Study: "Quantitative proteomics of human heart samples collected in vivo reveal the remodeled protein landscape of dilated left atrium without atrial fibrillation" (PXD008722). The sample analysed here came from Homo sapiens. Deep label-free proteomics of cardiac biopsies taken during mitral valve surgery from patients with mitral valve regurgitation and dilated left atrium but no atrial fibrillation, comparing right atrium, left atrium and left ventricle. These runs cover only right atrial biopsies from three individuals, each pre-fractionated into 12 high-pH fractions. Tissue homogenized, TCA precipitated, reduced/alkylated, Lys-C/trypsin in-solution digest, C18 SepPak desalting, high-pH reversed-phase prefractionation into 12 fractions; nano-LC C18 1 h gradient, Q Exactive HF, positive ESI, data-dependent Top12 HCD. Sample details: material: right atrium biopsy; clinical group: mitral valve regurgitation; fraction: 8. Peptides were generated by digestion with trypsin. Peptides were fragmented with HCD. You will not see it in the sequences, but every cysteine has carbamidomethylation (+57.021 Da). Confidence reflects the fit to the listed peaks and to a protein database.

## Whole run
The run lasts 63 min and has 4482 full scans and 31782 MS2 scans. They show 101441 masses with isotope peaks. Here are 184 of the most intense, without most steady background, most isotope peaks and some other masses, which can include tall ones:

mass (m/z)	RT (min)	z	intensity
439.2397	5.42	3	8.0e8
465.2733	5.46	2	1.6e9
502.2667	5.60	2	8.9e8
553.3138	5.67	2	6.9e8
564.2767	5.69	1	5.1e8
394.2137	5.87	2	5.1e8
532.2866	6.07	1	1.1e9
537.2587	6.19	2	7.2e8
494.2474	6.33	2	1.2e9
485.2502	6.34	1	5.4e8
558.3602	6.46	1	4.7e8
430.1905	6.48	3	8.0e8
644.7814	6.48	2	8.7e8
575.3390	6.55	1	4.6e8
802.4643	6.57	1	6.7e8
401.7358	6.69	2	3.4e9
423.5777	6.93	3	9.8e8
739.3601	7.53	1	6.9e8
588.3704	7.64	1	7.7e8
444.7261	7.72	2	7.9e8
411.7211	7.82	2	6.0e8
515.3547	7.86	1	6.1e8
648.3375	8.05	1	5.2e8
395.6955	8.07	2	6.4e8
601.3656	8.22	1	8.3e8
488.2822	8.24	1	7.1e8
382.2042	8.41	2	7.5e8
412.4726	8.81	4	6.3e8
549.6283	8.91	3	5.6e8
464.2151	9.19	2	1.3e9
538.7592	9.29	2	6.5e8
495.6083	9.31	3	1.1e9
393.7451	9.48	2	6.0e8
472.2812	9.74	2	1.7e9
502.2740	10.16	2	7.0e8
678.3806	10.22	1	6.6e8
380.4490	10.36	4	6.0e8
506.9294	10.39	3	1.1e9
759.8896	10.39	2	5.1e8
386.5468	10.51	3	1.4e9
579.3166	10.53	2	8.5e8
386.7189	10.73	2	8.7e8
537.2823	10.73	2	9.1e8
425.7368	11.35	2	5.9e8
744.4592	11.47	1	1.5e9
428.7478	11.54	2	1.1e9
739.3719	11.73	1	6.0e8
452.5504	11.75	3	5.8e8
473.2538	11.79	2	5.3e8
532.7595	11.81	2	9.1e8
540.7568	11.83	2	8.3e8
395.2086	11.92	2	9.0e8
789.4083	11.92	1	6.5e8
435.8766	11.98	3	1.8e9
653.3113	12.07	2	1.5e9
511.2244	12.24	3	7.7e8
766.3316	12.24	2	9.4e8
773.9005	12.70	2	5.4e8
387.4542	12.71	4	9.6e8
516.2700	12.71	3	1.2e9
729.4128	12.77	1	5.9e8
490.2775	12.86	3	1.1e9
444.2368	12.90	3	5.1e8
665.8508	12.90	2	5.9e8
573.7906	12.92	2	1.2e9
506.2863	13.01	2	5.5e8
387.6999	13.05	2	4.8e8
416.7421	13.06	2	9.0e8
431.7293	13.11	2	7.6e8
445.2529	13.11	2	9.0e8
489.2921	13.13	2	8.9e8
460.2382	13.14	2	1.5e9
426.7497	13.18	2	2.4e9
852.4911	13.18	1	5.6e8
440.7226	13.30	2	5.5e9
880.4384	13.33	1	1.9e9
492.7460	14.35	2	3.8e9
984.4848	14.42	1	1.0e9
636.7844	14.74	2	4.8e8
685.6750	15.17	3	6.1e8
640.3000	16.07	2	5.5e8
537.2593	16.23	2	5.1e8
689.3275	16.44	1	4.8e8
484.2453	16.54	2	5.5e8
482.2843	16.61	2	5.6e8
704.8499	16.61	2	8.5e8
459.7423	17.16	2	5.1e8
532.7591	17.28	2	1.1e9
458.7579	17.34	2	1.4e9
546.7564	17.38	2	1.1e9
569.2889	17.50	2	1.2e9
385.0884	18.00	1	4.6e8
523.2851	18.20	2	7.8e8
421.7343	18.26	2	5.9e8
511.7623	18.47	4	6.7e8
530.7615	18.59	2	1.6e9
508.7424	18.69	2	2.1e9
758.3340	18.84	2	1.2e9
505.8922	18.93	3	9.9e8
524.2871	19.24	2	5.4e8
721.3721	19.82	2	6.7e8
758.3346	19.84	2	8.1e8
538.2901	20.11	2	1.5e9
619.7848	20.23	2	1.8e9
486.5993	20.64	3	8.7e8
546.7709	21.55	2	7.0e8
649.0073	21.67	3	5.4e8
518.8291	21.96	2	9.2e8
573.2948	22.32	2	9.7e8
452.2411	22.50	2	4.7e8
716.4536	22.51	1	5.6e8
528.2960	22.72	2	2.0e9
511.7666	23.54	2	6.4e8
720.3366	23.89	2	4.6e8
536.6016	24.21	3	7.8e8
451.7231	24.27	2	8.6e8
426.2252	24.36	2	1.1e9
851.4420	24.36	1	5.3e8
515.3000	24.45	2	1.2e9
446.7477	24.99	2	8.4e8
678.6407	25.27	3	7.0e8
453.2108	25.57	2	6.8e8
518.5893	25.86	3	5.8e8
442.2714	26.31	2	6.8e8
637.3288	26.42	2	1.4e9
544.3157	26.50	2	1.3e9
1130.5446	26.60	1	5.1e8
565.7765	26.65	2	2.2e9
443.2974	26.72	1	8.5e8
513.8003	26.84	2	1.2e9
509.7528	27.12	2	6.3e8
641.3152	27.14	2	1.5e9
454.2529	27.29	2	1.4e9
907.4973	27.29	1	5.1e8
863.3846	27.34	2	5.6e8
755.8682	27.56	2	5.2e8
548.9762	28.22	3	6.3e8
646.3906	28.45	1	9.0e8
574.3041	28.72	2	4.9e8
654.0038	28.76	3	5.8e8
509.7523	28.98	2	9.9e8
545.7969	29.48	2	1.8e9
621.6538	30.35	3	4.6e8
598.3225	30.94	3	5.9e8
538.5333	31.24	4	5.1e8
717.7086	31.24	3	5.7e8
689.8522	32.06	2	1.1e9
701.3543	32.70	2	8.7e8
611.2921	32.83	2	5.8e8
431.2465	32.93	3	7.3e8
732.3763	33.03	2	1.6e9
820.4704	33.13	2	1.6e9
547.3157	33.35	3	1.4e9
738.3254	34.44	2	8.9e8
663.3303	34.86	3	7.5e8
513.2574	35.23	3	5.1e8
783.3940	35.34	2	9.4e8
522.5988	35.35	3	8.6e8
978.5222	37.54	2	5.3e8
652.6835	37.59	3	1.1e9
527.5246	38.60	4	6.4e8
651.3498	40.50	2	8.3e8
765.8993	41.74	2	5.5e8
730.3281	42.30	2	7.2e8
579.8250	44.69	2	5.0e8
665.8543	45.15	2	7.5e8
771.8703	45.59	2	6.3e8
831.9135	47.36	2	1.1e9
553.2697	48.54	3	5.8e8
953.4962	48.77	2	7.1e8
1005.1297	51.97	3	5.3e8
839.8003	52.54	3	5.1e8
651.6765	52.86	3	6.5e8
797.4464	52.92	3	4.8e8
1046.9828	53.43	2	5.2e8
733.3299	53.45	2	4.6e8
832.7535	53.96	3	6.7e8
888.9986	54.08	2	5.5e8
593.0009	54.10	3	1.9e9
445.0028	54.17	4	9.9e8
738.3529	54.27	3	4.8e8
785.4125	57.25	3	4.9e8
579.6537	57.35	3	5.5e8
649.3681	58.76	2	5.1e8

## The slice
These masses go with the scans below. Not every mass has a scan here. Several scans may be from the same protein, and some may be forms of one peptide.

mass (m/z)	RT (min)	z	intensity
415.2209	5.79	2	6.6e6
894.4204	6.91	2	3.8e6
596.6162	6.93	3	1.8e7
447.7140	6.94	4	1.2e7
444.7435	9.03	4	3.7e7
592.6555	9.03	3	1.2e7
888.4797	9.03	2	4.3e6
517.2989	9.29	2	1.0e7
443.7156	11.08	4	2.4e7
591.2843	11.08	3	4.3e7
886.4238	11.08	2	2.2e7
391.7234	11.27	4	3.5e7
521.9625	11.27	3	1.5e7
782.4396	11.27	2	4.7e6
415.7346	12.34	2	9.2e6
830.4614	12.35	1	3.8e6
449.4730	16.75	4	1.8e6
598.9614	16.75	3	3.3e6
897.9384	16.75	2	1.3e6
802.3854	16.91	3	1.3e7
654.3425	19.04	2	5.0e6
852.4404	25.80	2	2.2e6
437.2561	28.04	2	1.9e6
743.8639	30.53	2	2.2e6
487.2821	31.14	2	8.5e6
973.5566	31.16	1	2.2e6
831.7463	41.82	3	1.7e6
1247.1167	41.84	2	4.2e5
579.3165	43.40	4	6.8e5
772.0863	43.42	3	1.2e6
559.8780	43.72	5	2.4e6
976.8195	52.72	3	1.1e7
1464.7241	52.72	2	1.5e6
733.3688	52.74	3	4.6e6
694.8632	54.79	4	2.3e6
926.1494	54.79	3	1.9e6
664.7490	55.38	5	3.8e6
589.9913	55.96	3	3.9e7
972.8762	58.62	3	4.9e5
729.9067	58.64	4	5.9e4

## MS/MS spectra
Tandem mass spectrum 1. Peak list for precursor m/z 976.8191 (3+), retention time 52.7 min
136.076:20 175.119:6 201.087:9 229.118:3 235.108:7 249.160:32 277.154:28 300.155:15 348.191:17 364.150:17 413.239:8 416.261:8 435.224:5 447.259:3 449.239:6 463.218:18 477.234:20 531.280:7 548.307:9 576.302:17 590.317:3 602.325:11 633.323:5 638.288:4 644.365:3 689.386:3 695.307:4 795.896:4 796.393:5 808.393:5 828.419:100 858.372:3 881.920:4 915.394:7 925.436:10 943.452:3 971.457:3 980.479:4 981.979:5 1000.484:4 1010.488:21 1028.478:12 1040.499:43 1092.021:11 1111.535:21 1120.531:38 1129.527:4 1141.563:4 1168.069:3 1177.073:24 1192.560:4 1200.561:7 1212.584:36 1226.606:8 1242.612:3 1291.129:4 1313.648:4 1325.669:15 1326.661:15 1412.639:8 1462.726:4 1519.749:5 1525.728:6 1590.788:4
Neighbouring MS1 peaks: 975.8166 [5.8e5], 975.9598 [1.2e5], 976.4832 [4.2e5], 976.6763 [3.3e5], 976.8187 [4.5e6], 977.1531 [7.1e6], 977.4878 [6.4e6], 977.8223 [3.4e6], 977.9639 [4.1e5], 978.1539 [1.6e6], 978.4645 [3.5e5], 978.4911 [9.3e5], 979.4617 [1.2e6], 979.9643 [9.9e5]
What each peak is:
828.419,y8
1040.499,y10
1120.531,y23²⁺
1212.584,y12
249.160,a2
277.154,b2
1177.073,y24²⁺
1111.535,y11
1010.488,y21²⁺
477.234,b4
136.076,imm(Y)
463.218,y9-H2O²⁺
364.150,internal YAE
348.191,b3
576.302,b5
1326.661,y13+i
300.155,internal AEV
1325.669,y13
1092.021,y22²⁺
602.325,y6
925.436,y19²⁺
201.087,internal AE
548.307,a5
416.261,y4
1226.606,y25²⁺
413.239,internal AEVL
235.108,internal YA
175.119,y1
449.239,a4
1519.749,y15
981.979,y20²⁺
796.393,y16²⁺+i
1462.726,y14
1590.788,y16
1291.129,y26²⁺
881.920,y18²⁺
795.896,y16²⁺
689.386,b6
229.118,internal EV
943.452,y9
1168.069,y24-H2O²⁺
Top candidate: IYAEVLGYGLSGDAGHITAPDPEGEGALR 0.99

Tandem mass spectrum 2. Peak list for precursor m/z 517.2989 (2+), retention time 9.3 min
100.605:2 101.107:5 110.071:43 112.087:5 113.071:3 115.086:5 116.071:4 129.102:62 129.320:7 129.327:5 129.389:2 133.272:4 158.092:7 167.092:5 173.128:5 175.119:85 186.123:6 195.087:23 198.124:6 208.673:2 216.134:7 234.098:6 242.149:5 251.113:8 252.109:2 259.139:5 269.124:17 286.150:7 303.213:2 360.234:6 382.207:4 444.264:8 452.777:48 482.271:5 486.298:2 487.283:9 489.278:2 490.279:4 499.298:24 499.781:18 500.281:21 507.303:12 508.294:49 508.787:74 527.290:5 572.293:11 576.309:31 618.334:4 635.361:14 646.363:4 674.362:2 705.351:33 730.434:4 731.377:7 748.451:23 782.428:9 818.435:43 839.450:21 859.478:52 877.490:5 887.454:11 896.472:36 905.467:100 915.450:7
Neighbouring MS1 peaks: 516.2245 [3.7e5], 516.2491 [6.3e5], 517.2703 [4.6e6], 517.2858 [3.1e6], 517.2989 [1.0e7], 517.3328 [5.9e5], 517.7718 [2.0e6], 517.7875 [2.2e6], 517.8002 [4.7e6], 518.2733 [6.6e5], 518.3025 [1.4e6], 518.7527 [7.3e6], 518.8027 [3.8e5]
What each peak is:
175.119,y1
508.787,p-NH3²⁺
859.478,b7
508.294,p-H2O²⁺
452.777,y7²⁺
499.298,a4
748.451,y6
269.124,b2-NH3
635.361,y5
507.303,y4
444.264,y7-NH3²⁺
731.377,b6
286.150,b2
158.092,y1-NH3
186.123,internal GK
360.234,y3
527.290,b4
112.087,imm(R-NH3)
101.107,imm(K)
242.149,internal IQ
618.334,y5-NH3
646.363,a5
382.207,b3-NH3
490.279,y4-NH3
303.213,y2
674.362,b5
Top candidate: ERIQFGKR 0.99
Probably mixed in: HGGPLPYHR (2+), giving b2 195.087, b3 252.109, y4 572.293, y6 782.428, y7 839.450, y8 896.472

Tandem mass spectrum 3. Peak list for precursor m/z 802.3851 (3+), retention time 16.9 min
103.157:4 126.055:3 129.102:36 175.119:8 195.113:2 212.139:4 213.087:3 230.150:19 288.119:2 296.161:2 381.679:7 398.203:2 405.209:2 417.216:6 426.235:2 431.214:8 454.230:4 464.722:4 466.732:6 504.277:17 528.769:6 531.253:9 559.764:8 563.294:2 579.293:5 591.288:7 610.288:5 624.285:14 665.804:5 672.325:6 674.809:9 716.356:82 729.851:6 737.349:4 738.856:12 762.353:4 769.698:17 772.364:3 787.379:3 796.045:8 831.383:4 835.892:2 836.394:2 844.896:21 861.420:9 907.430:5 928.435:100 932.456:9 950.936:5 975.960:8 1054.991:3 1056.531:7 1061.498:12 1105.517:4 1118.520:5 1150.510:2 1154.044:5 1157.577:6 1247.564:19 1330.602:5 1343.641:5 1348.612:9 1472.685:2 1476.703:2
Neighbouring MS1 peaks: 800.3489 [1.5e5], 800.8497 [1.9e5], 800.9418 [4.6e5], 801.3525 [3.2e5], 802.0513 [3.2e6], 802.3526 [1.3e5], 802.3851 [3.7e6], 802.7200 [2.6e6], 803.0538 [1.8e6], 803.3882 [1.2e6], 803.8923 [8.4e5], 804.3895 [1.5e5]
What each peak is: nothing assigned
Top candidate: none found

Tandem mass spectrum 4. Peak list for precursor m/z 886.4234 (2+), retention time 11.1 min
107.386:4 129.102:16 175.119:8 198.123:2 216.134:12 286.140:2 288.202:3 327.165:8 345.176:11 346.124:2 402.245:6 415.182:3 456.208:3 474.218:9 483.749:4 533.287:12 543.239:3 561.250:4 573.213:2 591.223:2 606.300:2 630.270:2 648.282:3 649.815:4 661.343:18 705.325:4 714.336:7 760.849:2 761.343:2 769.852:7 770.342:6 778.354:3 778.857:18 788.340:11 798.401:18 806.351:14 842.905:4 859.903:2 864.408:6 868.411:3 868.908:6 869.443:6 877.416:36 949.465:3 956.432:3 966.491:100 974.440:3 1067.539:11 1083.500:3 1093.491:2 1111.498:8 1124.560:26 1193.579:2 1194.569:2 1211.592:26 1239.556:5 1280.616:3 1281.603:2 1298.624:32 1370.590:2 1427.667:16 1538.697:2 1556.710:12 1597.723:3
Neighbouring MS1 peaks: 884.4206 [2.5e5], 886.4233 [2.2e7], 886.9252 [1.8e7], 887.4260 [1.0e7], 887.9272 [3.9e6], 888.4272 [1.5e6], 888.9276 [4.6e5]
What each peak is:
966.491,y8
877.416,p-H2O²⁺
1298.624,y12
1211.592,y11
1124.560,y10
798.401,y6
661.343,y5
778.857,y14²⁺
1427.667,y13
806.351,b8
1556.710,y14
216.134,b2
533.287,y4
1067.539,y9
788.340,b8-H2O
345.176,b3
474.218,b4
175.119,y1
1111.498,b11
327.165,b3-H2O
714.336,y13²⁺
769.852,y14-H2O²⁺
869.443,y7
770.342,y14-NH3²⁺
402.245,y3
1239.556,b12
483.749,y8²⁺
842.905,y15²⁺
561.250,b5
649.815,y12²⁺
705.325,y13-H2O²⁺
949.465,y8-NH3
1597.723,b15
778.354,a8
288.202,y2
648.282,b6
974.440,b10
456.208,b4-H2O
1280.616,y12-H2O
543.239,b5-H2O
1083.500,a11
956.432,b10-H2O
630.270,b6-H2O
1093.491,b11-H2O
1370.590,b13
198.123,b2-H2O
606.300,y11²⁺
1538.697,y14-H2O
1281.603,y12-NH3
1194.569,y11-NH3
1193.579,y11-H2O
346.124,internal EES
Top candidate: SKEESSGTPAHQMNLR 0.99

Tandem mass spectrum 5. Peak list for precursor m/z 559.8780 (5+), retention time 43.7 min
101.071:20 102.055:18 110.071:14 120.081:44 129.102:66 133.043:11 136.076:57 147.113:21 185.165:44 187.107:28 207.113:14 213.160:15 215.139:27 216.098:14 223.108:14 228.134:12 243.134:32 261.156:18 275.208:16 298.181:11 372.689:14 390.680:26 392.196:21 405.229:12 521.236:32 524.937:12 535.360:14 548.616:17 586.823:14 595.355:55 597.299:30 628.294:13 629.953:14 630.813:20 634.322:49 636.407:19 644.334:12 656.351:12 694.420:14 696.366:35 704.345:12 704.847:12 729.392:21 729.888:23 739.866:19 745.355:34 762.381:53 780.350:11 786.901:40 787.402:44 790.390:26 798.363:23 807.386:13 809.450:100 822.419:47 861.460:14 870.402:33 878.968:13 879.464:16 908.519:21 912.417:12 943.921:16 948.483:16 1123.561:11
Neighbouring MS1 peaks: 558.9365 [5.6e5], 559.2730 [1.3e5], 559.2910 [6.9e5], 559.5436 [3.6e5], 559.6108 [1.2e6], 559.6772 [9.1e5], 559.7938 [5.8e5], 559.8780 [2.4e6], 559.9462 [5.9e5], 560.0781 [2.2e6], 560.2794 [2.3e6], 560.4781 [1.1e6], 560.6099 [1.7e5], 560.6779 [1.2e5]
What each peak is: nothing assigned
Top candidate: none found

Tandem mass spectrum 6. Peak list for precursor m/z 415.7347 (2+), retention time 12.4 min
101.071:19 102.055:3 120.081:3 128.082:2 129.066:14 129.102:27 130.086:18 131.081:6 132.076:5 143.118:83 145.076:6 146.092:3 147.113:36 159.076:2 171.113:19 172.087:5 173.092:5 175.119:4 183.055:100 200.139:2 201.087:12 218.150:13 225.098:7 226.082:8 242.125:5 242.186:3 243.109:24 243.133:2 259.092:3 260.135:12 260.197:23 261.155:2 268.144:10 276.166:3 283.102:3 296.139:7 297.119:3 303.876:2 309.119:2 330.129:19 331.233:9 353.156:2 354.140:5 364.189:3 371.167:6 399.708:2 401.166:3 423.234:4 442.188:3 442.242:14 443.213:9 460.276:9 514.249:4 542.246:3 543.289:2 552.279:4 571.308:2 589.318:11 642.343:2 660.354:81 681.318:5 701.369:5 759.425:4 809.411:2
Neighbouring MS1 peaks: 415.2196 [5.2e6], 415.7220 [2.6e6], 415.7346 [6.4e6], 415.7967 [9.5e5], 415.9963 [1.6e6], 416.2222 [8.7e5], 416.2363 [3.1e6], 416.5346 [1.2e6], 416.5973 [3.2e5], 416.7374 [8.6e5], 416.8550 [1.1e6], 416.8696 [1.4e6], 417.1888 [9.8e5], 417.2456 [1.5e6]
What each peak is:
143.118,a2
660.354,y6
147.113,y1
129.102,y1-H2O
171.113,b2
330.129,internal AEE
130.086,y1-NH3
218.150,y2
201.087,internal AE
589.318,y5
443.213,internal AEEL
331.233,y3
460.276,y4
173.092,internal AE-CO
759.425,y7
259.092,internal EE
102.055,imm(E)
571.308,y5-H2O
200.139,y2-H2O
642.343,y6-H2O
243.133,internal EL
Top candidate: AVAEELAK 0.99

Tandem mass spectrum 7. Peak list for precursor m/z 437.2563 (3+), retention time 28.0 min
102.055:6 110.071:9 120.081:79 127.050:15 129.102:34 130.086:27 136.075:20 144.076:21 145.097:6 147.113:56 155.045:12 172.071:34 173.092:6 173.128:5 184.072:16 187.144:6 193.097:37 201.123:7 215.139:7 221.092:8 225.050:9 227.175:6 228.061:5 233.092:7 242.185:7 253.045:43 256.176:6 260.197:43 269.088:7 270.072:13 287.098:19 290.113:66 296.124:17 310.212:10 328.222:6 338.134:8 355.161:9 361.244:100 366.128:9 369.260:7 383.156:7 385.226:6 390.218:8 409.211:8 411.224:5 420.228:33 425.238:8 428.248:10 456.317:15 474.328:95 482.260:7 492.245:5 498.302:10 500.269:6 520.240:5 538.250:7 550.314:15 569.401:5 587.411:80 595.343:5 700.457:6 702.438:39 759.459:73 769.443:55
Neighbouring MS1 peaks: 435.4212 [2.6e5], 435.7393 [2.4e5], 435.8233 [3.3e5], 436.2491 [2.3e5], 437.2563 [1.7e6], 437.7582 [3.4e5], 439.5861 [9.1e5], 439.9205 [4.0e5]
What each peak is: nothing assigned
Top candidate: not identified

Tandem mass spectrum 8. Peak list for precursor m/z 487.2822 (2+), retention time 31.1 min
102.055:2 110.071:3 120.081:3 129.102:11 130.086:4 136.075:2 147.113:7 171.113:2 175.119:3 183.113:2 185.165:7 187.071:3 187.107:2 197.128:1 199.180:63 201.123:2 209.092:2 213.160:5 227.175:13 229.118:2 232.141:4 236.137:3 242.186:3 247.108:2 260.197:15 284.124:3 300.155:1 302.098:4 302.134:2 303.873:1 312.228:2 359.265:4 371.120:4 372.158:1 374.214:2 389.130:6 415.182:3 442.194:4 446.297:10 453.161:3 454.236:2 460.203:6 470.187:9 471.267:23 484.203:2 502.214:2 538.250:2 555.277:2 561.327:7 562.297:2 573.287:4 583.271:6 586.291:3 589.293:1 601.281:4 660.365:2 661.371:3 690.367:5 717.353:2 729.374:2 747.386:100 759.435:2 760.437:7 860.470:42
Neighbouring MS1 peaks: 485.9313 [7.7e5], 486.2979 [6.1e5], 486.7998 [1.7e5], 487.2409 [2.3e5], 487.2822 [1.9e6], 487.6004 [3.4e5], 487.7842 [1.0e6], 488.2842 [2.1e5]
What each peak is:
747.386,y7
199.180,a2
860.470,y8
260.197,y2
227.175,b2
129.102,y1-H2O
446.297,y4
561.327,y5
185.165,internal VL-CO
147.113,y1
389.130,internal GEDS
690.367,y6
213.160,internal VL
359.265,y3
130.086,y1-NH3
302.098,internal GED
415.182,internal LGED
284.124,internal DSV-H2O
187.071,internal GE
242.186,y2-H2O
302.134,internal DSV
729.374,y7-H2O
102.055,imm(E)
171.113,internal LG
187.107,internal SV
300.155,internal LGE
Top candidate: ILGEDSVLK 0.99

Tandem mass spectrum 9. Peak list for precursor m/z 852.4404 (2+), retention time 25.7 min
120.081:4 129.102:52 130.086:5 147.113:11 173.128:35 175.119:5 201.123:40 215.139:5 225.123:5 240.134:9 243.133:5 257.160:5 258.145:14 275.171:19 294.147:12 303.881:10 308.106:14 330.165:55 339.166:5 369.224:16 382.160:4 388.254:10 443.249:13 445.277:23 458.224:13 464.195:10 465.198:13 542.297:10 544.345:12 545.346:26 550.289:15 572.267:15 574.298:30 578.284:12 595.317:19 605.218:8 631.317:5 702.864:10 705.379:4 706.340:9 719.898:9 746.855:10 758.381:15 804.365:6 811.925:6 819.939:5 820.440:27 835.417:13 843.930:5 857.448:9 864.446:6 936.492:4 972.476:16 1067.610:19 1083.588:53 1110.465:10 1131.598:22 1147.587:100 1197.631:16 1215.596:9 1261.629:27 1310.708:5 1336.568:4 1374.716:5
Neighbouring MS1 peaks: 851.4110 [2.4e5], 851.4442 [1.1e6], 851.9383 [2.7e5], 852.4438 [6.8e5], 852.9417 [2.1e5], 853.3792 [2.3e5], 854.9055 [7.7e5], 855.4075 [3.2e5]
What each peak is:
1147.587,y10
330.165,b3
1083.588,y10-CH4SO
129.102,y1-H2O
201.123,b2
173.128,a2
574.298,y10²⁺
1261.629,y11
820.440,p-CH4SO²⁺
1197.631,y11-CH4SO
443.249,b4
147.113,y1
542.297,y10-CH4SO²⁺
631.317,y11²⁺
843.930,p-NH3²⁺
1374.716,y12
130.086,y1-NH3
1310.708,y12-CH4SO
936.492,y8
Top candidate: SLELNPNNSTAM(ox)LRK 0.90

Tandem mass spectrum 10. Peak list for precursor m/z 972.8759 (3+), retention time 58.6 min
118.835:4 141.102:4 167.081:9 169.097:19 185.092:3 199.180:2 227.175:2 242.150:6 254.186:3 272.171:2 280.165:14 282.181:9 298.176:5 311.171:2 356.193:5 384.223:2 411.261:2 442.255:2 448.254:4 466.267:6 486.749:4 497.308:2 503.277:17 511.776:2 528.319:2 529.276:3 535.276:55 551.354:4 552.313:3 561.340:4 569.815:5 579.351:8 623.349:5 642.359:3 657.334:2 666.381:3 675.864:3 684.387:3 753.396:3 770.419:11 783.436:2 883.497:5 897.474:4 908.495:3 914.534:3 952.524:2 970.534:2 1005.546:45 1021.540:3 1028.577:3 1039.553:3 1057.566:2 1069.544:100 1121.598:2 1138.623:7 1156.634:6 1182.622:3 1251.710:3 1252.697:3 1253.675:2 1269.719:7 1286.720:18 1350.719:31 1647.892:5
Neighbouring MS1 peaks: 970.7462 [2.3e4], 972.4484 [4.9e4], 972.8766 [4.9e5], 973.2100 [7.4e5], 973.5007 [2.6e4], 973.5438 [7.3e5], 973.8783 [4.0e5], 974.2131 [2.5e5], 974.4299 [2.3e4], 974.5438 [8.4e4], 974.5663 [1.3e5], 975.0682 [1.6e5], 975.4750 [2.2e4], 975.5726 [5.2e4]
What each peak is:
1069.544,y10
535.276,y10²⁺
1005.546,y10-CH4SO
1350.719,y13
169.097,internal PA
1286.720,y13-CH4SO
503.277,y10-CH4SO²⁺
280.165,internal LPS-H2O
770.419,b7
282.181,internal LPA
167.081,internal PS-H2O
579.351,internal PSLPAI
1138.623,b11-H2O
1269.719,b12
242.150,b2
1156.634,b11
466.267,internal PSLPA
883.497,b8
623.349,b6
356.193,b3
1647.892,y16
298.176,internal LPS
486.749,y9²⁺
141.102,internal PA-CO
1182.622,y11
753.396,b7-NH3
908.495,y9-CH4SO
675.864,y13²⁺
1252.697,b12-NH3
1039.553,b10-H2O
552.313,b5
185.092,internal PS
1251.710,b12-H2O
1057.566,b10
970.534,b9
1253.675,y12
272.171,y2
411.261,internal LPSL
311.171,internal NPV
952.524,b9-H2O
528.319,internal PVAFL
Top candidate: IQNPVAFLSSVLPSLPAIPPTNAM(ox)GLPR 0.99

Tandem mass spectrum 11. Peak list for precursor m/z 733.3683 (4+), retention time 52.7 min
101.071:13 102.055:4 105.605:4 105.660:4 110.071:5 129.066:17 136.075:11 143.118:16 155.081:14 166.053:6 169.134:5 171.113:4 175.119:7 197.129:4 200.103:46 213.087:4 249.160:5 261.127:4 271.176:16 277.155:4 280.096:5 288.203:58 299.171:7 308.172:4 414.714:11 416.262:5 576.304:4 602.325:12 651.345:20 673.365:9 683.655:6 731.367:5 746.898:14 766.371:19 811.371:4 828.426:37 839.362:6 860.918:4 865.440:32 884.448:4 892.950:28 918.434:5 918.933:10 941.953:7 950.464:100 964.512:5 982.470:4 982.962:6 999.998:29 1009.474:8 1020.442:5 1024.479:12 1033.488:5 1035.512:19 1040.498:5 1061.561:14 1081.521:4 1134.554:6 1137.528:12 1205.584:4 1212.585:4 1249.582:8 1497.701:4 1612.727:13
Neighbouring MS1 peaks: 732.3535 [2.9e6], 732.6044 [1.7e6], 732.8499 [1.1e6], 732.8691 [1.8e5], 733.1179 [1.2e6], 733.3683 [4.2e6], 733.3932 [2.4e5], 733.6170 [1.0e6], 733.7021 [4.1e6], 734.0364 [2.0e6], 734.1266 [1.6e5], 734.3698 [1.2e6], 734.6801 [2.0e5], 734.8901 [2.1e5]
What each peak is:
288.203,y2
828.426,y8
271.176,y2-NH3
1061.561,b10-H2O
602.325,y6
414.714,y8²⁺
136.075,imm(Y)
175.119,y1
110.071,imm(H)
731.367,y7
249.160,a2
416.262,y4
1040.498,y10
576.304,b5
277.155,b2
308.172,internal GHI
1212.585,y12
102.055,imm(E)
Top candidate: IYAEVLGYGLSGDAGHITAPDPEGEGALR isolated at M+2 0.90

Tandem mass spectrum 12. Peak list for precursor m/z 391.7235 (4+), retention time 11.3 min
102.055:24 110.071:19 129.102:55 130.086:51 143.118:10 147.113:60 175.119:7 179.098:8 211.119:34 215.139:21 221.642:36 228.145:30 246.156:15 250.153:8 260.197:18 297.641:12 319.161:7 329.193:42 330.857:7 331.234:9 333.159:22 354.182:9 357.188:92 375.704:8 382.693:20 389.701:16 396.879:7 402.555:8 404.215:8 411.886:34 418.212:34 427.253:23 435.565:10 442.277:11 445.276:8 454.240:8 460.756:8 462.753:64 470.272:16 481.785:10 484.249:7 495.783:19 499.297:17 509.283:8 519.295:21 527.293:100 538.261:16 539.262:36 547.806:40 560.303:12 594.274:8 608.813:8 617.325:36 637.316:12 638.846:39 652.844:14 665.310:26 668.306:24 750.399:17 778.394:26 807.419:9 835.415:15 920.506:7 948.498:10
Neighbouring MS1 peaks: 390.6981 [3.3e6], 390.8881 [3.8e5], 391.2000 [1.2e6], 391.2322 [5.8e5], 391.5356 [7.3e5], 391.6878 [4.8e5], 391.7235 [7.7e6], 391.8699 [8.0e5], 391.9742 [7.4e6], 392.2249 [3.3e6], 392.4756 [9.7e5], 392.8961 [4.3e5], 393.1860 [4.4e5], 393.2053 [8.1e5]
What each peak is:
527.293,b5
357.188,b3
462.753,y8²⁺
147.113,y1
129.102,y1-H2O
130.086,y1-NH3
329.193,a3
547.806,y10²⁺
617.325,b11²⁺
411.886,b11³⁺
211.119,b2-NH3
228.145,b2
102.055,imm(E)
427.253,b8²⁺
519.295,y9²⁺
495.783,b9²⁺
110.071,imm(H)
260.197,y2
499.297,a5
470.272,b4
652.844,b12²⁺
560.303,b10²⁺
442.277,a4
435.565,b12³⁺
331.234,y3
445.276,y4
179.098,b3²⁺
608.813,b11-NH3²⁺
454.240,y8-NH3²⁺
509.283,b5-H2O
330.857,b9³⁺
Top candidate: ARELGLGRHENAIK 0.99

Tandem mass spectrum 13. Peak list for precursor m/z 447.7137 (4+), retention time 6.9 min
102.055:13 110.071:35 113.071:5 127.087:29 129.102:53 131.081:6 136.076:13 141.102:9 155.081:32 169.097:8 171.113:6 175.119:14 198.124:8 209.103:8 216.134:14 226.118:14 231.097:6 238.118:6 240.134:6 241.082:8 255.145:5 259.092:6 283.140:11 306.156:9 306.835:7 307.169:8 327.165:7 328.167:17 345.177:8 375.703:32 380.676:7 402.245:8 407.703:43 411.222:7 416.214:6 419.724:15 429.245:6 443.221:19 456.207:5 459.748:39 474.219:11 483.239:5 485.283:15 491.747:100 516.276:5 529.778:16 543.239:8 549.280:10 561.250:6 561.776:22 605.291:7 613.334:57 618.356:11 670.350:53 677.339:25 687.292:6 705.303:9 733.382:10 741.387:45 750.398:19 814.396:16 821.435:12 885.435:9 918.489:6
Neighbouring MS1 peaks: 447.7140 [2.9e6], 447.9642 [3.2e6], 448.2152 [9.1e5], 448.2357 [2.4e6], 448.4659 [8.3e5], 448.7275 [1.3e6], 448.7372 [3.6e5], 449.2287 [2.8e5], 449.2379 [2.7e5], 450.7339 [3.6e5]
Compared with scan 4, the neutral mass is about 15.99 Da heavier. Recurring here: that scan's b2, b3, b4, b5, y1 and y3. Shifted by that mass, divided by the ion's charge: that scan's y4 to 549.280, y5 to 677.339, y6 to 814.396, y7 to 885.435, y8²⁺ to 491.747.
What each peak is:
491.747,y8²⁺
407.703,y6²⁺
459.748,y8-CH4SO²⁺
110.071,imm(H)
375.703,y6-CH4SO²⁺
677.339,y5
561.776,y10-H2O²⁺
750.398,y6-CH4SO
443.221,y7²⁺
328.167,y8³⁺
814.396,y6
485.283,y4-CH4SO
216.134,b2
175.119,y1
102.055,imm(E)
821.435,y7-CH4SO
474.219,b4
549.280,y4
885.435,y7
306.156,internal PAH
705.303,b7
402.245,y3
198.124,b2-H2O
345.177,b3
543.239,b5-H2O
411.222,y7-CH4SO²⁺
605.291,y11-H2O²⁺
327.165,b3-H2O
918.489,y8-CH4SO
687.292,b7-H2O
561.250,b5
456.207,b4-H2O
483.239,y8-NH3²⁺
Top candidate: SKEESSGTPAHQM(ox)NLR 0.99

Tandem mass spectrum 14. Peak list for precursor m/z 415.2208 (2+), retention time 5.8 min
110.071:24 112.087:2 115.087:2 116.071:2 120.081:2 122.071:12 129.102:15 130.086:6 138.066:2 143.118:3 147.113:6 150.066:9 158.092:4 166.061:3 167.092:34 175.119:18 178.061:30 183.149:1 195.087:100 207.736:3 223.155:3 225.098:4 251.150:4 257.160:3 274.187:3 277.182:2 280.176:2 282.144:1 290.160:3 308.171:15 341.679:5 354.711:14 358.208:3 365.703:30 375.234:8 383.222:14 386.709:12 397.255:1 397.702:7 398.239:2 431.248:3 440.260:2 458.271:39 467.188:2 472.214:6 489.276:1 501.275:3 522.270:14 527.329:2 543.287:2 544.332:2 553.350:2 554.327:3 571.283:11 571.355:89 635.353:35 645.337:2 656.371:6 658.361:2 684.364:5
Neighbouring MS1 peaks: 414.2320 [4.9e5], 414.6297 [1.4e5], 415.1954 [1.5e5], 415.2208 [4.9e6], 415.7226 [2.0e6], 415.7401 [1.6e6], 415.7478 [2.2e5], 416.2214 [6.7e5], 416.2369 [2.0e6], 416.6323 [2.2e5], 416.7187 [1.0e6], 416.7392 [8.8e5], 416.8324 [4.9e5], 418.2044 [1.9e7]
What each peak is:
195.087,b2
571.355,y5-CH4SO
458.271,y4-CH4SO
635.353,y5
167.092,a2
110.071,imm(H)
175.119,y1
308.171,b3
383.222,p-CH4SO²⁺
522.270,y4
354.711,y6-CH4SO²⁺
386.709,y6²⁺
375.234,y3
251.150,internal HL
158.092,y1-NH3
290.160,b3-H2O
274.187,y2
223.155,internal HL-CO
358.208,y3-NH3
257.160,y2-NH3
280.176,a3
112.087,imm(R-NH3)
Top candidate: GHLM(ox)TVR 0.99

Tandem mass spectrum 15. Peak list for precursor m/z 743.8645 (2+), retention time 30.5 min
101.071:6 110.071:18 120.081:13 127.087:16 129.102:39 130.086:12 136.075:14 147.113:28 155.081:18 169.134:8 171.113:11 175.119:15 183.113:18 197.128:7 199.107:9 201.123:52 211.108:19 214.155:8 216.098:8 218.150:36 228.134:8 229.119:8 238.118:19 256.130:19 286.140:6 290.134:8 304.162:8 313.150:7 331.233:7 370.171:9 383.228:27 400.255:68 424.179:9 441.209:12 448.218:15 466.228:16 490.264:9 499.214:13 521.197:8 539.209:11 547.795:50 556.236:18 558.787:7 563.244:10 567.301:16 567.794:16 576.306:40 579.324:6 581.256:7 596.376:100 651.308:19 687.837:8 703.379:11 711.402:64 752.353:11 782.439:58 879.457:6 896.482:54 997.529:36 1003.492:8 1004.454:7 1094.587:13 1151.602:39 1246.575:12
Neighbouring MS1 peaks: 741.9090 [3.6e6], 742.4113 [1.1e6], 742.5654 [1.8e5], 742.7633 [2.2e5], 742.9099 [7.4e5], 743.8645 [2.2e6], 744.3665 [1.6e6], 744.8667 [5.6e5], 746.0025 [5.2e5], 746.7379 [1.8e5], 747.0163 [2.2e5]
What each peak is:
201.123,a2
129.102,y1-H2O
218.150,y2
147.113,y1
651.308,b7-H2O
211.108,b2-H2O
466.228,b5-H2O
130.086,y1-NH3
703.379,y6
229.119,b2
1003.492,y9
331.233,y3
581.256,b6-NH3
286.140,b3
Top candidate: EVGPTNADP(ox)VCLAK 0.75

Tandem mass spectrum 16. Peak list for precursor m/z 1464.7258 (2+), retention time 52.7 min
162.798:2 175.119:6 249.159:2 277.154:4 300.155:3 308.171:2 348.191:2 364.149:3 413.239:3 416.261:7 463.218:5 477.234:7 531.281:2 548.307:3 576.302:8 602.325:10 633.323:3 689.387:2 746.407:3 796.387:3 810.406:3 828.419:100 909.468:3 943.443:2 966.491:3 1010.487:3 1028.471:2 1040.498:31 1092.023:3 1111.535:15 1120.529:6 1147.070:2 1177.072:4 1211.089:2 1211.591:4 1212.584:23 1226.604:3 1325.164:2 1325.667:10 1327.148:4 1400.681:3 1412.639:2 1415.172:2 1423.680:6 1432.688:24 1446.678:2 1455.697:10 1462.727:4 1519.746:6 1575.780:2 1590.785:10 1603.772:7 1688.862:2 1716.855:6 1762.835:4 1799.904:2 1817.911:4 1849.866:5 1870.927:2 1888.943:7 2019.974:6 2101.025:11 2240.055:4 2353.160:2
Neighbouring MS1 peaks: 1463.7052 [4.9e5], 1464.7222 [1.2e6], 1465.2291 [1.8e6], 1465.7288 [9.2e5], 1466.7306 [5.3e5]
Same neutral mass as scan 1, at another charge and at about the same time. Recurring here: scan 1's y14, y15, y16, y21²⁺, y22²⁺, y23²⁺, y24²⁺ and y25²⁺.
What each peak is:
828.419,y8
1040.498,y10
1212.584,y12
1111.535,y11
2101.025,b21
602.325,y6
1590.785,y16
1325.667,y13
576.302,b5
416.261,y4
1888.943,b19
1603.772,b16
477.234,b4
1716.855,b17
175.119,y1
2019.974,y21
1519.746,y15
1120.529,y23²⁺
1849.866,y19
463.218,internal YAEV
1177.072,y24²⁺
2240.055,y23
1762.835,y18
1462.727,y14
277.154,b2
1817.911,b18
1010.487,y21²⁺
966.491,b9
364.149,internal YAE
548.307,a5
909.468,b8
746.407,b7
300.155,internal AEV
810.406,y8-H2O
413.239,internal AEVL
1226.604,y25²⁺
1092.023,y22²⁺
1870.927,b19-H2O
348.191,b3
689.387,b6
249.159,a2
1575.780,a16
308.171,internal GHI
1688.862,a17
1799.904,b18-H2O
943.443,y9
Top candidate: IYAEVLGYGLSGDAGHITAPDPEGEGALR 0.99

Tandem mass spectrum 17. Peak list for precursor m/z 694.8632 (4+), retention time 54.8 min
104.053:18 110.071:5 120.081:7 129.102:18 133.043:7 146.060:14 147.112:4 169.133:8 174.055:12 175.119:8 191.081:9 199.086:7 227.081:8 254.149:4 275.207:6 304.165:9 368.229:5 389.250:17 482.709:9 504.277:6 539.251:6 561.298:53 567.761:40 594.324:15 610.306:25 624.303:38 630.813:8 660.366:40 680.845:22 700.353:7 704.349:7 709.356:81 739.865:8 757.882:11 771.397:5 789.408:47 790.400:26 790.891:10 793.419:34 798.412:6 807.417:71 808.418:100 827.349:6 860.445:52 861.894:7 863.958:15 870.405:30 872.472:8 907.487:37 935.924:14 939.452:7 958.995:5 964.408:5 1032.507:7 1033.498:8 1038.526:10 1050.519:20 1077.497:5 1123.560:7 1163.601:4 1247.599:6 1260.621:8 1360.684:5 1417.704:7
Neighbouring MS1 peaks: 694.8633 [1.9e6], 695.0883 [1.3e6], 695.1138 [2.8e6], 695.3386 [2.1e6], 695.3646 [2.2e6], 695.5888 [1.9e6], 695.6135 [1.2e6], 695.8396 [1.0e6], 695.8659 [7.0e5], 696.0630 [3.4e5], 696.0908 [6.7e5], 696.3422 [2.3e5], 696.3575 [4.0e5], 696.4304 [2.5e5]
What each peak is:
709.356,b13²⁺
807.417,b15²⁺
561.298,y5
860.445,y8
789.408,y7
567.761,b10²⁺
660.366,y6
624.303,b11²⁺
680.845,b12²⁺
1050.519,y9
389.250,y3
863.958,b16²⁺
757.882,b14²⁺
482.709,b8²⁺
304.165,internal IW(kyn)
175.119,y1
1033.498,y9-NH3
1417.704,b13
1032.507,y9-H2O
700.353,b13-H2O²⁺
1247.599,b11
827.349,b7
539.251,b9²⁺
798.412,b15-H2O²⁺
504.277,y4
964.408,b8
110.071,imm(H)
771.397,y7-H2O
1360.684,b12
1077.497,b9
958.995,b17²⁺
1163.601,y10
254.149,internal GPV
Top candidate: ERGPEEEHLGILGPVIW(kyn)AEVGDTIR 0.90

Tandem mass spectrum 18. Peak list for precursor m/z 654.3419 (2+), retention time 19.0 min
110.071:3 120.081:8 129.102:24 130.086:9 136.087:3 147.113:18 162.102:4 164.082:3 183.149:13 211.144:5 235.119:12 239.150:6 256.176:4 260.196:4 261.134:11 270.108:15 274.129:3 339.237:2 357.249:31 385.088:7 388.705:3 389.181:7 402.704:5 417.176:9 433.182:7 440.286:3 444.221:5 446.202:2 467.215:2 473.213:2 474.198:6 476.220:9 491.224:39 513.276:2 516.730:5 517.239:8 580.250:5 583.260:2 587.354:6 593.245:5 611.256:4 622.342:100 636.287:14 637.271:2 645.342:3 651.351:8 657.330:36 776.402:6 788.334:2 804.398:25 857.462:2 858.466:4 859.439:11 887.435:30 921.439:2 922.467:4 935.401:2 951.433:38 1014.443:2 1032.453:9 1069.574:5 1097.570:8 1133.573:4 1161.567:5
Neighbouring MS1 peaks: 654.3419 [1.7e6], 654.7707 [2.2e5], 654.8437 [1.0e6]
What each peak is:
622.342,p-CH4SO²⁺
951.433,b8
657.330,b6
357.249,y3
887.435,b8-CH4SO
804.398,b7
129.102,y1-H2O
147.113,y1
130.086,y1-NH3
476.220,b8²⁺
120.081,imm(F)
1097.570,b10-CH4SO
651.351,y5
587.354,y5-CH4SO
776.402,a7
239.150,b2-NH3
1161.567,b10
402.704,b7²⁺
260.196,y2
256.176,b2
1133.573,a10
645.342,p-H2O²⁺
440.286,y4-CH4SO
467.215,b8-H2O²⁺
339.237,y3-H2O
Top candidate: VRQSADFM(ox)PLK 0.99

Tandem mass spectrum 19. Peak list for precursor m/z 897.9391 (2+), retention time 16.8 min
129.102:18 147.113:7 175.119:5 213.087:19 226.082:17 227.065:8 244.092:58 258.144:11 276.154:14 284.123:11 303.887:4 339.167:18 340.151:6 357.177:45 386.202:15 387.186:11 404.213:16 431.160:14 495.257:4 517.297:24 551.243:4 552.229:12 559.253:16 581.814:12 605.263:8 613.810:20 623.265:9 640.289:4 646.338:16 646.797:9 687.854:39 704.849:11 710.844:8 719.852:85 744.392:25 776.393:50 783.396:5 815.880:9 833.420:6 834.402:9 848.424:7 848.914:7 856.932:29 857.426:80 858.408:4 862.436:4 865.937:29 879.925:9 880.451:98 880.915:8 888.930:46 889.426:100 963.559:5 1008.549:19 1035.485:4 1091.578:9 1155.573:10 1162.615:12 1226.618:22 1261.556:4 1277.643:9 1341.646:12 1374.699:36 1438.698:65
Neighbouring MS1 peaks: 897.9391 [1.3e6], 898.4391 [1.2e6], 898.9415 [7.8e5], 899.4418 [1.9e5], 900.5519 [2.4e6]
What each peak is:
889.426,p-NH3²⁺
880.451,y7
719.852,y12²⁺
1438.698,y12
244.092,b2
776.393,y13²⁺
888.930,p-H2O²⁺
357.177,b3
687.854,y12-CH4SO²⁺
1374.699,y12-CH4SO
865.937,p-CH4SO²⁺
744.392,y13-CH4SO²⁺
517.297,y4
1226.618,y10
613.810,y10²⁺
1008.549,y8
213.087,internal PD
129.102,y1-H2O
339.167,b3-H2O
226.082,b2-H2O
404.213,y3
559.253,internal PDAM(ox)K
646.338,y5
386.202,y3-H2O
276.154,y2
431.160,internal PDAM(ox)
1341.646,y11
552.229,b5-NH3
581.814,y10-CH4SO²⁺
1162.615,y10-CH4SO
258.144,y2-H2O
284.123,internal PDA
387.186,y3-NH3
1155.573,y9
1091.578,y9-CH4SO
815.880,b14-H2O²⁺
1277.643,y11-CH4SO
623.265,b6-NH3
710.844,y12-H2O²⁺
227.065,b2-NH3
147.113,y1
340.151,b3-NH3
783.396,y6
551.243,b5-H2O
862.436,y7-H2O
640.289,b6
1261.556,b11-NH3
Top candidate: QDLPDAM(ox)KPHEIQEK 0.99

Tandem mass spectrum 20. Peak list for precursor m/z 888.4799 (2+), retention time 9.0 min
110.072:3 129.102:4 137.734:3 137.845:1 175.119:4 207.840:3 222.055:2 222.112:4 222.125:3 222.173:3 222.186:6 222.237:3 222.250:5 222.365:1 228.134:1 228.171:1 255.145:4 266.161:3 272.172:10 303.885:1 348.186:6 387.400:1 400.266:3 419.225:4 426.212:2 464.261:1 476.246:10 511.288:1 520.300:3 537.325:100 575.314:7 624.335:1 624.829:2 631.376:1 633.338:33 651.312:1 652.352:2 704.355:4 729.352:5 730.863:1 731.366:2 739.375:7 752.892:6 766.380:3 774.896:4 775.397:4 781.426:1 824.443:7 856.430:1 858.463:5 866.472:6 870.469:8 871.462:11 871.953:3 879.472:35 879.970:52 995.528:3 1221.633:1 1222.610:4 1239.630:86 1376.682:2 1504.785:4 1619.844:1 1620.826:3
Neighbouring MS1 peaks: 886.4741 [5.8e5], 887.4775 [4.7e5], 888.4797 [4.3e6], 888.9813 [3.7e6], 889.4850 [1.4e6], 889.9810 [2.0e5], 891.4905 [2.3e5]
What each peak is:
537.325,y4
1239.630,b11
879.970,p-NH3²⁺
879.472,p-H2O²⁺
633.338,y10²⁺
272.172,y2
739.375,y12²⁺
752.892,b13²⁺
1504.785,b13
775.397,y13²⁺+i
774.896,y13²⁺
175.119,y1
1222.610,b11-NH3
255.145,y2-NH3
266.161,internal HK
520.300,y4-NH3
766.380,y13-NH3²⁺
995.528,y8
110.072,imm(H)
400.266,y3
652.352,y5
731.366,y12-NH3²⁺+i
624.829,y10-NH3²⁺
1376.682,b12
730.863,y12-NH3²⁺
781.426,b7
228.171,b2
624.335,y10-H2O²⁺
511.288,b5
Top candidate: VKAPDNRETLDHKPR 0.95

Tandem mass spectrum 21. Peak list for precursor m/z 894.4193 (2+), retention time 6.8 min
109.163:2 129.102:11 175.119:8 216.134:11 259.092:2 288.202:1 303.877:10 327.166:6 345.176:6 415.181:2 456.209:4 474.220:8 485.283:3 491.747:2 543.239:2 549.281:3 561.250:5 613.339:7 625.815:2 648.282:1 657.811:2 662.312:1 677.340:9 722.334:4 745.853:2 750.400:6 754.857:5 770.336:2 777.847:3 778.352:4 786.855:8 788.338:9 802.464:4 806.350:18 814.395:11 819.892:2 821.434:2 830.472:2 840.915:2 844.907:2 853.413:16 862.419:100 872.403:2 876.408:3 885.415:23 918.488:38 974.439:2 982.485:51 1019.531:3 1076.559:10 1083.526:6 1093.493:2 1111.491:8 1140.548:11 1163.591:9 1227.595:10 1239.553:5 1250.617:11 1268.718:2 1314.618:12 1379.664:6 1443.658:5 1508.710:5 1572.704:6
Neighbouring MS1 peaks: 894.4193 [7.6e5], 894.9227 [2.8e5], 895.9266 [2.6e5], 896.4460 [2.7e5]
Same neutral mass as scan 13, at another charge and at about the same time. Shared peaks include scan 13's b3, b4, b5, y1, y4, y5, y6 and y8²⁺.
What each peak is:
862.419,p-CH4SO²⁺
982.485,y8
918.488,y8-CH4SO
885.415,p-H2O²⁺
806.350,b8
1314.618,y12
814.395,y6
1250.617,y12-CH4SO
216.134,b2
1140.548,y10
1076.559,y10-CH4SO
1227.595,y11
788.338,b8-H2O
1163.591,y11-CH4SO
677.340,y5
786.855,y14²⁺
1111.491,b11
474.220,b4
175.119,y1
613.339,y5-CH4SO
345.176,b3
327.166,b3-H2O
1572.704,y14
750.400,y6-CH4SO
1379.664,y13-CH4SO
1083.526,y9
1239.553,b12
561.250,b5
1508.710,y14-CH4SO
754.857,y14-CH4SO²⁺
1443.658,y13
722.334,y13²⁺
778.352,a8
456.209,b4-H2O
485.283,y4-CH4SO
1019.531,y9-CH4SO
549.281,y4
777.847,y14-H2O²⁺
1093.493,b11-H2O
974.439,b10
259.092,internal EE
821.434,y7-CH4SO
625.815,y12-CH4SO²⁺
543.239,b5-H2O
491.747,y8²⁺
657.811,y12²⁺
648.282,b6
288.202,y2
Top candidate: SKEESSGTPAHQM(ox)NLR 0.99

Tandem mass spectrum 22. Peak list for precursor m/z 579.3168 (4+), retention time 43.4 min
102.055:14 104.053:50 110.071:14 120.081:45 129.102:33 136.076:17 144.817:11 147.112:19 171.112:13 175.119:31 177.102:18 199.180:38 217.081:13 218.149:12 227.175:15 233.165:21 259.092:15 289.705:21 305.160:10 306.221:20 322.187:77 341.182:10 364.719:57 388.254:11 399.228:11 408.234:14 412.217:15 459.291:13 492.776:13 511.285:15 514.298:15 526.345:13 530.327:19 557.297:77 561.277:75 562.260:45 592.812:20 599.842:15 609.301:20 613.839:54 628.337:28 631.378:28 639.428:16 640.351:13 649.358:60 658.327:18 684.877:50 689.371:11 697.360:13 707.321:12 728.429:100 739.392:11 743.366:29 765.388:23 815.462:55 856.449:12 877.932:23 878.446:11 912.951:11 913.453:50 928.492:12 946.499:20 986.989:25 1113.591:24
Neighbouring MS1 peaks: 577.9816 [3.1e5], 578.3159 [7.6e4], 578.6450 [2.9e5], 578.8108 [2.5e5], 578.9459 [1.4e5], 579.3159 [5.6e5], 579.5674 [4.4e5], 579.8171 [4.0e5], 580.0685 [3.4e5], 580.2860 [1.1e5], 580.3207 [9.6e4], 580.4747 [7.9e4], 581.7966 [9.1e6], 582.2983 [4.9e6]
What each peak is:
728.429,y8
557.297,b10²⁺
649.358,b12²⁺
364.719,y8²⁺
815.462,y9
613.839,b11²⁺
104.053,imm(M)
684.877,b13²⁺
199.180,internal IL-CO
129.102,y1-H2O
631.378,y7
1113.591,b10
946.499,y10
530.327,y6
147.112,y1
639.428,b6
259.092,internal EE
227.175,internal IL
511.285,internal PTAAAV
412.217,internal PTAAA
102.055,imm(E)
408.234,y9²⁺
171.112,internal AV
640.351,b12-H2O²⁺
526.345,b5
492.776,b9²⁺
217.081,internal SE
459.291,y5
218.149,y2
388.254,y4
399.228,y9-H2O²⁺
341.182,internal PTAA
Top candidate: RKGAILSEEELAAMSPTAAAVAK 0.99

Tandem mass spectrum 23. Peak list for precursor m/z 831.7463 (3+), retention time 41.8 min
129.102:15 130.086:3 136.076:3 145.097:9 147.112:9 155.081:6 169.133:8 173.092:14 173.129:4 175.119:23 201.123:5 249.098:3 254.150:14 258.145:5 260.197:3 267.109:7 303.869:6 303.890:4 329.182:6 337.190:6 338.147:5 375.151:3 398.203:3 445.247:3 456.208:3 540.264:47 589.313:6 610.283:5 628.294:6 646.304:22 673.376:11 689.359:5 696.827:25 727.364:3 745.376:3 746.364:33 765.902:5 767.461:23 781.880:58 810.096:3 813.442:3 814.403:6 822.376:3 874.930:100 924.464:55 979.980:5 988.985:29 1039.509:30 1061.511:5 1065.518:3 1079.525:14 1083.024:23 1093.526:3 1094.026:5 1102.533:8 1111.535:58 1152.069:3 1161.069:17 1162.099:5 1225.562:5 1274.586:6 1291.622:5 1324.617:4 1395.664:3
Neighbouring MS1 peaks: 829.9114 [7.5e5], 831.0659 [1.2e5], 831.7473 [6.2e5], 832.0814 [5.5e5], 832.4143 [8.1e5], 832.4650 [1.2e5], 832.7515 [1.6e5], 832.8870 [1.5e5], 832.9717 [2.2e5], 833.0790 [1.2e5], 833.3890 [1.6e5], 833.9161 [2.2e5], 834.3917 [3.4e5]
What each peak is:
874.930,y17²⁺
781.880,y15²⁺
1111.535,y22²⁺
924.464,y18²⁺
540.264,y10²⁺
746.364,y14²⁺
1039.509,y20²⁺
988.985,y19²⁺
696.827,y13²⁺
1083.024,y21²⁺
175.119,y1
646.304,b7
1161.069,y23²⁺
254.150,b3-H2O
1079.525,y10
173.092,b2
673.376,y6
145.097,a2
1102.533,b23²⁺
155.081,b2-H2O
628.294,b7-H2O
329.182,b4
337.190,y6²⁺
258.145,internal TVG
1094.026,b23-NH3²⁺
1061.511,y10-H2O
979.980,y19-H2O²⁺
201.123,internal TV
173.129,internal TV-CO
398.203,b5-H2O
136.076,imm(Y)
1152.069,y23-H2O²⁺
1065.518,b22-NH3²⁺
727.364,b8-H2O
745.376,b8
375.151,internal GSTE
Top candidate: ATVGSTEVSVAVTPDGYADAVRGDR 0.99

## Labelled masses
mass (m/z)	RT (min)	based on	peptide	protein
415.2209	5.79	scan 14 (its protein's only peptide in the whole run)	GHLM(ox)TVR	THBD (rests on one peptide)
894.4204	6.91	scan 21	SKEESSGTPAHQM(ox)NLR	FERMT2
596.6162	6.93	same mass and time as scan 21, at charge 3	SKEESSGTPAHQM(ox)NLR	FERMT2
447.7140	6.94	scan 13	SKEESSGTPAHQM(ox)NLR	FERMT2
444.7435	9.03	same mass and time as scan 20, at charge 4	VKAPDNRETLDHKPR	STT3B
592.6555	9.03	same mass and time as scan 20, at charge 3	VKAPDNRETLDHKPR	STT3B
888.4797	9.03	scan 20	VKAPDNRETLDHKPR	STT3B
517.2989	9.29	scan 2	ERIQFGKR	ACADSB
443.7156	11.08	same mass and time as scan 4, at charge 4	SKEESSGTPAHQMNLR	FERMT2
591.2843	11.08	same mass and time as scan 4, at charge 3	SKEESSGTPAHQMNLR	FERMT2
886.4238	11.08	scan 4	SKEESSGTPAHQMNLR	FERMT2
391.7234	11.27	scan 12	ARELGLGRHENAIK	CAPN1
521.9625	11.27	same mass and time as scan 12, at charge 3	ARELGLGRHENAIK	CAPN1
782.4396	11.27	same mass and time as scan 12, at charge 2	ARELGLGRHENAIK	CAPN1
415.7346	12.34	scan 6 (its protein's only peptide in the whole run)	AVAEELAK	TBRG4 (rests on one peptide)
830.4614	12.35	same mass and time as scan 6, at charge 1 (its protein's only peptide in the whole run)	AVAEELAK	TBRG4 (rests on one peptide)
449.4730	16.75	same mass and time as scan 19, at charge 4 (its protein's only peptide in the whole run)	QDLPDAM(ox)KPHEIQEK	ARF6 (rests on one peptide)
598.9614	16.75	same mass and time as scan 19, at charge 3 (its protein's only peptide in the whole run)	QDLPDAM(ox)KPHEIQEK	ARF6 (rests on one peptide)
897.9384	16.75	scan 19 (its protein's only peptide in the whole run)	QDLPDAM(ox)KPHEIQEK	ARF6 (rests on one peptide)
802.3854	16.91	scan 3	not assigned	-
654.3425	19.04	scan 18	VRQSADFM(ox)PLK	COQ8A
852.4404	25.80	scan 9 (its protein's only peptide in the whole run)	SLELNPNNSTAM(ox)LRK	SUGT1 (rests on one peptide)
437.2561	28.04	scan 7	not assigned	-
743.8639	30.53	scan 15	EVGPTNADP(ox)VCLAK (uncertain)	CP, if the peptide is right
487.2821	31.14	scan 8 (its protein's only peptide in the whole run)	ILGEDSVLK	ABCD2 (rests on one peptide)
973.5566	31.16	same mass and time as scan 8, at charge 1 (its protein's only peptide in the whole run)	ILGEDSVLK	ABCD2 (rests on one peptide)
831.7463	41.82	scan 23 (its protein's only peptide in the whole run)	ATVGSTEVSVAVTPDGYADAVRGDR	JMJD7 (or a close relative) (rests on one peptide)
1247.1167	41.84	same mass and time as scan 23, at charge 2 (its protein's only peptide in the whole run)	ATVGSTEVSVAVTPDGYADAVRGDR	JMJD7 (or a close relative) (rests on one peptide)
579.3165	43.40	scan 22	RKGAILSEEELAAMSPTAAAVAK	TPR
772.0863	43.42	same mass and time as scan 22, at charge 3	RKGAILSEEELAAMSPTAAAVAK	TPR
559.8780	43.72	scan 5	not assigned	-
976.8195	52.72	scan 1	IYAEVLGYGLSGDAGHITAPDPEGEGALR	OXSM
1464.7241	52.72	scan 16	IYAEVLGYGLSGDAGHITAPDPEGEGALR	OXSM
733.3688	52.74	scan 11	IYAEVLGYGLSGDAGHITAPDPEGEGALR isolated at M+2	OXSM
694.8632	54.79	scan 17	ERGPEEEHLGILGPVIW(kyn)AEVGDTIR	CP
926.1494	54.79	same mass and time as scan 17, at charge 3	ERGPEEEHLGILGPVIW(kyn)AEVGDTIR	CP
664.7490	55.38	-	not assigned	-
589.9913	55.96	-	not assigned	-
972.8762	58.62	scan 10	IQNPVAFLSSVLPSLPAIPPTNAM(ox)GLPR	MYPN
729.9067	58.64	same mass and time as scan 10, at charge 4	IQNPVAFLSSVLPSLPAIPPTNAM(ox)GLPR	MYPN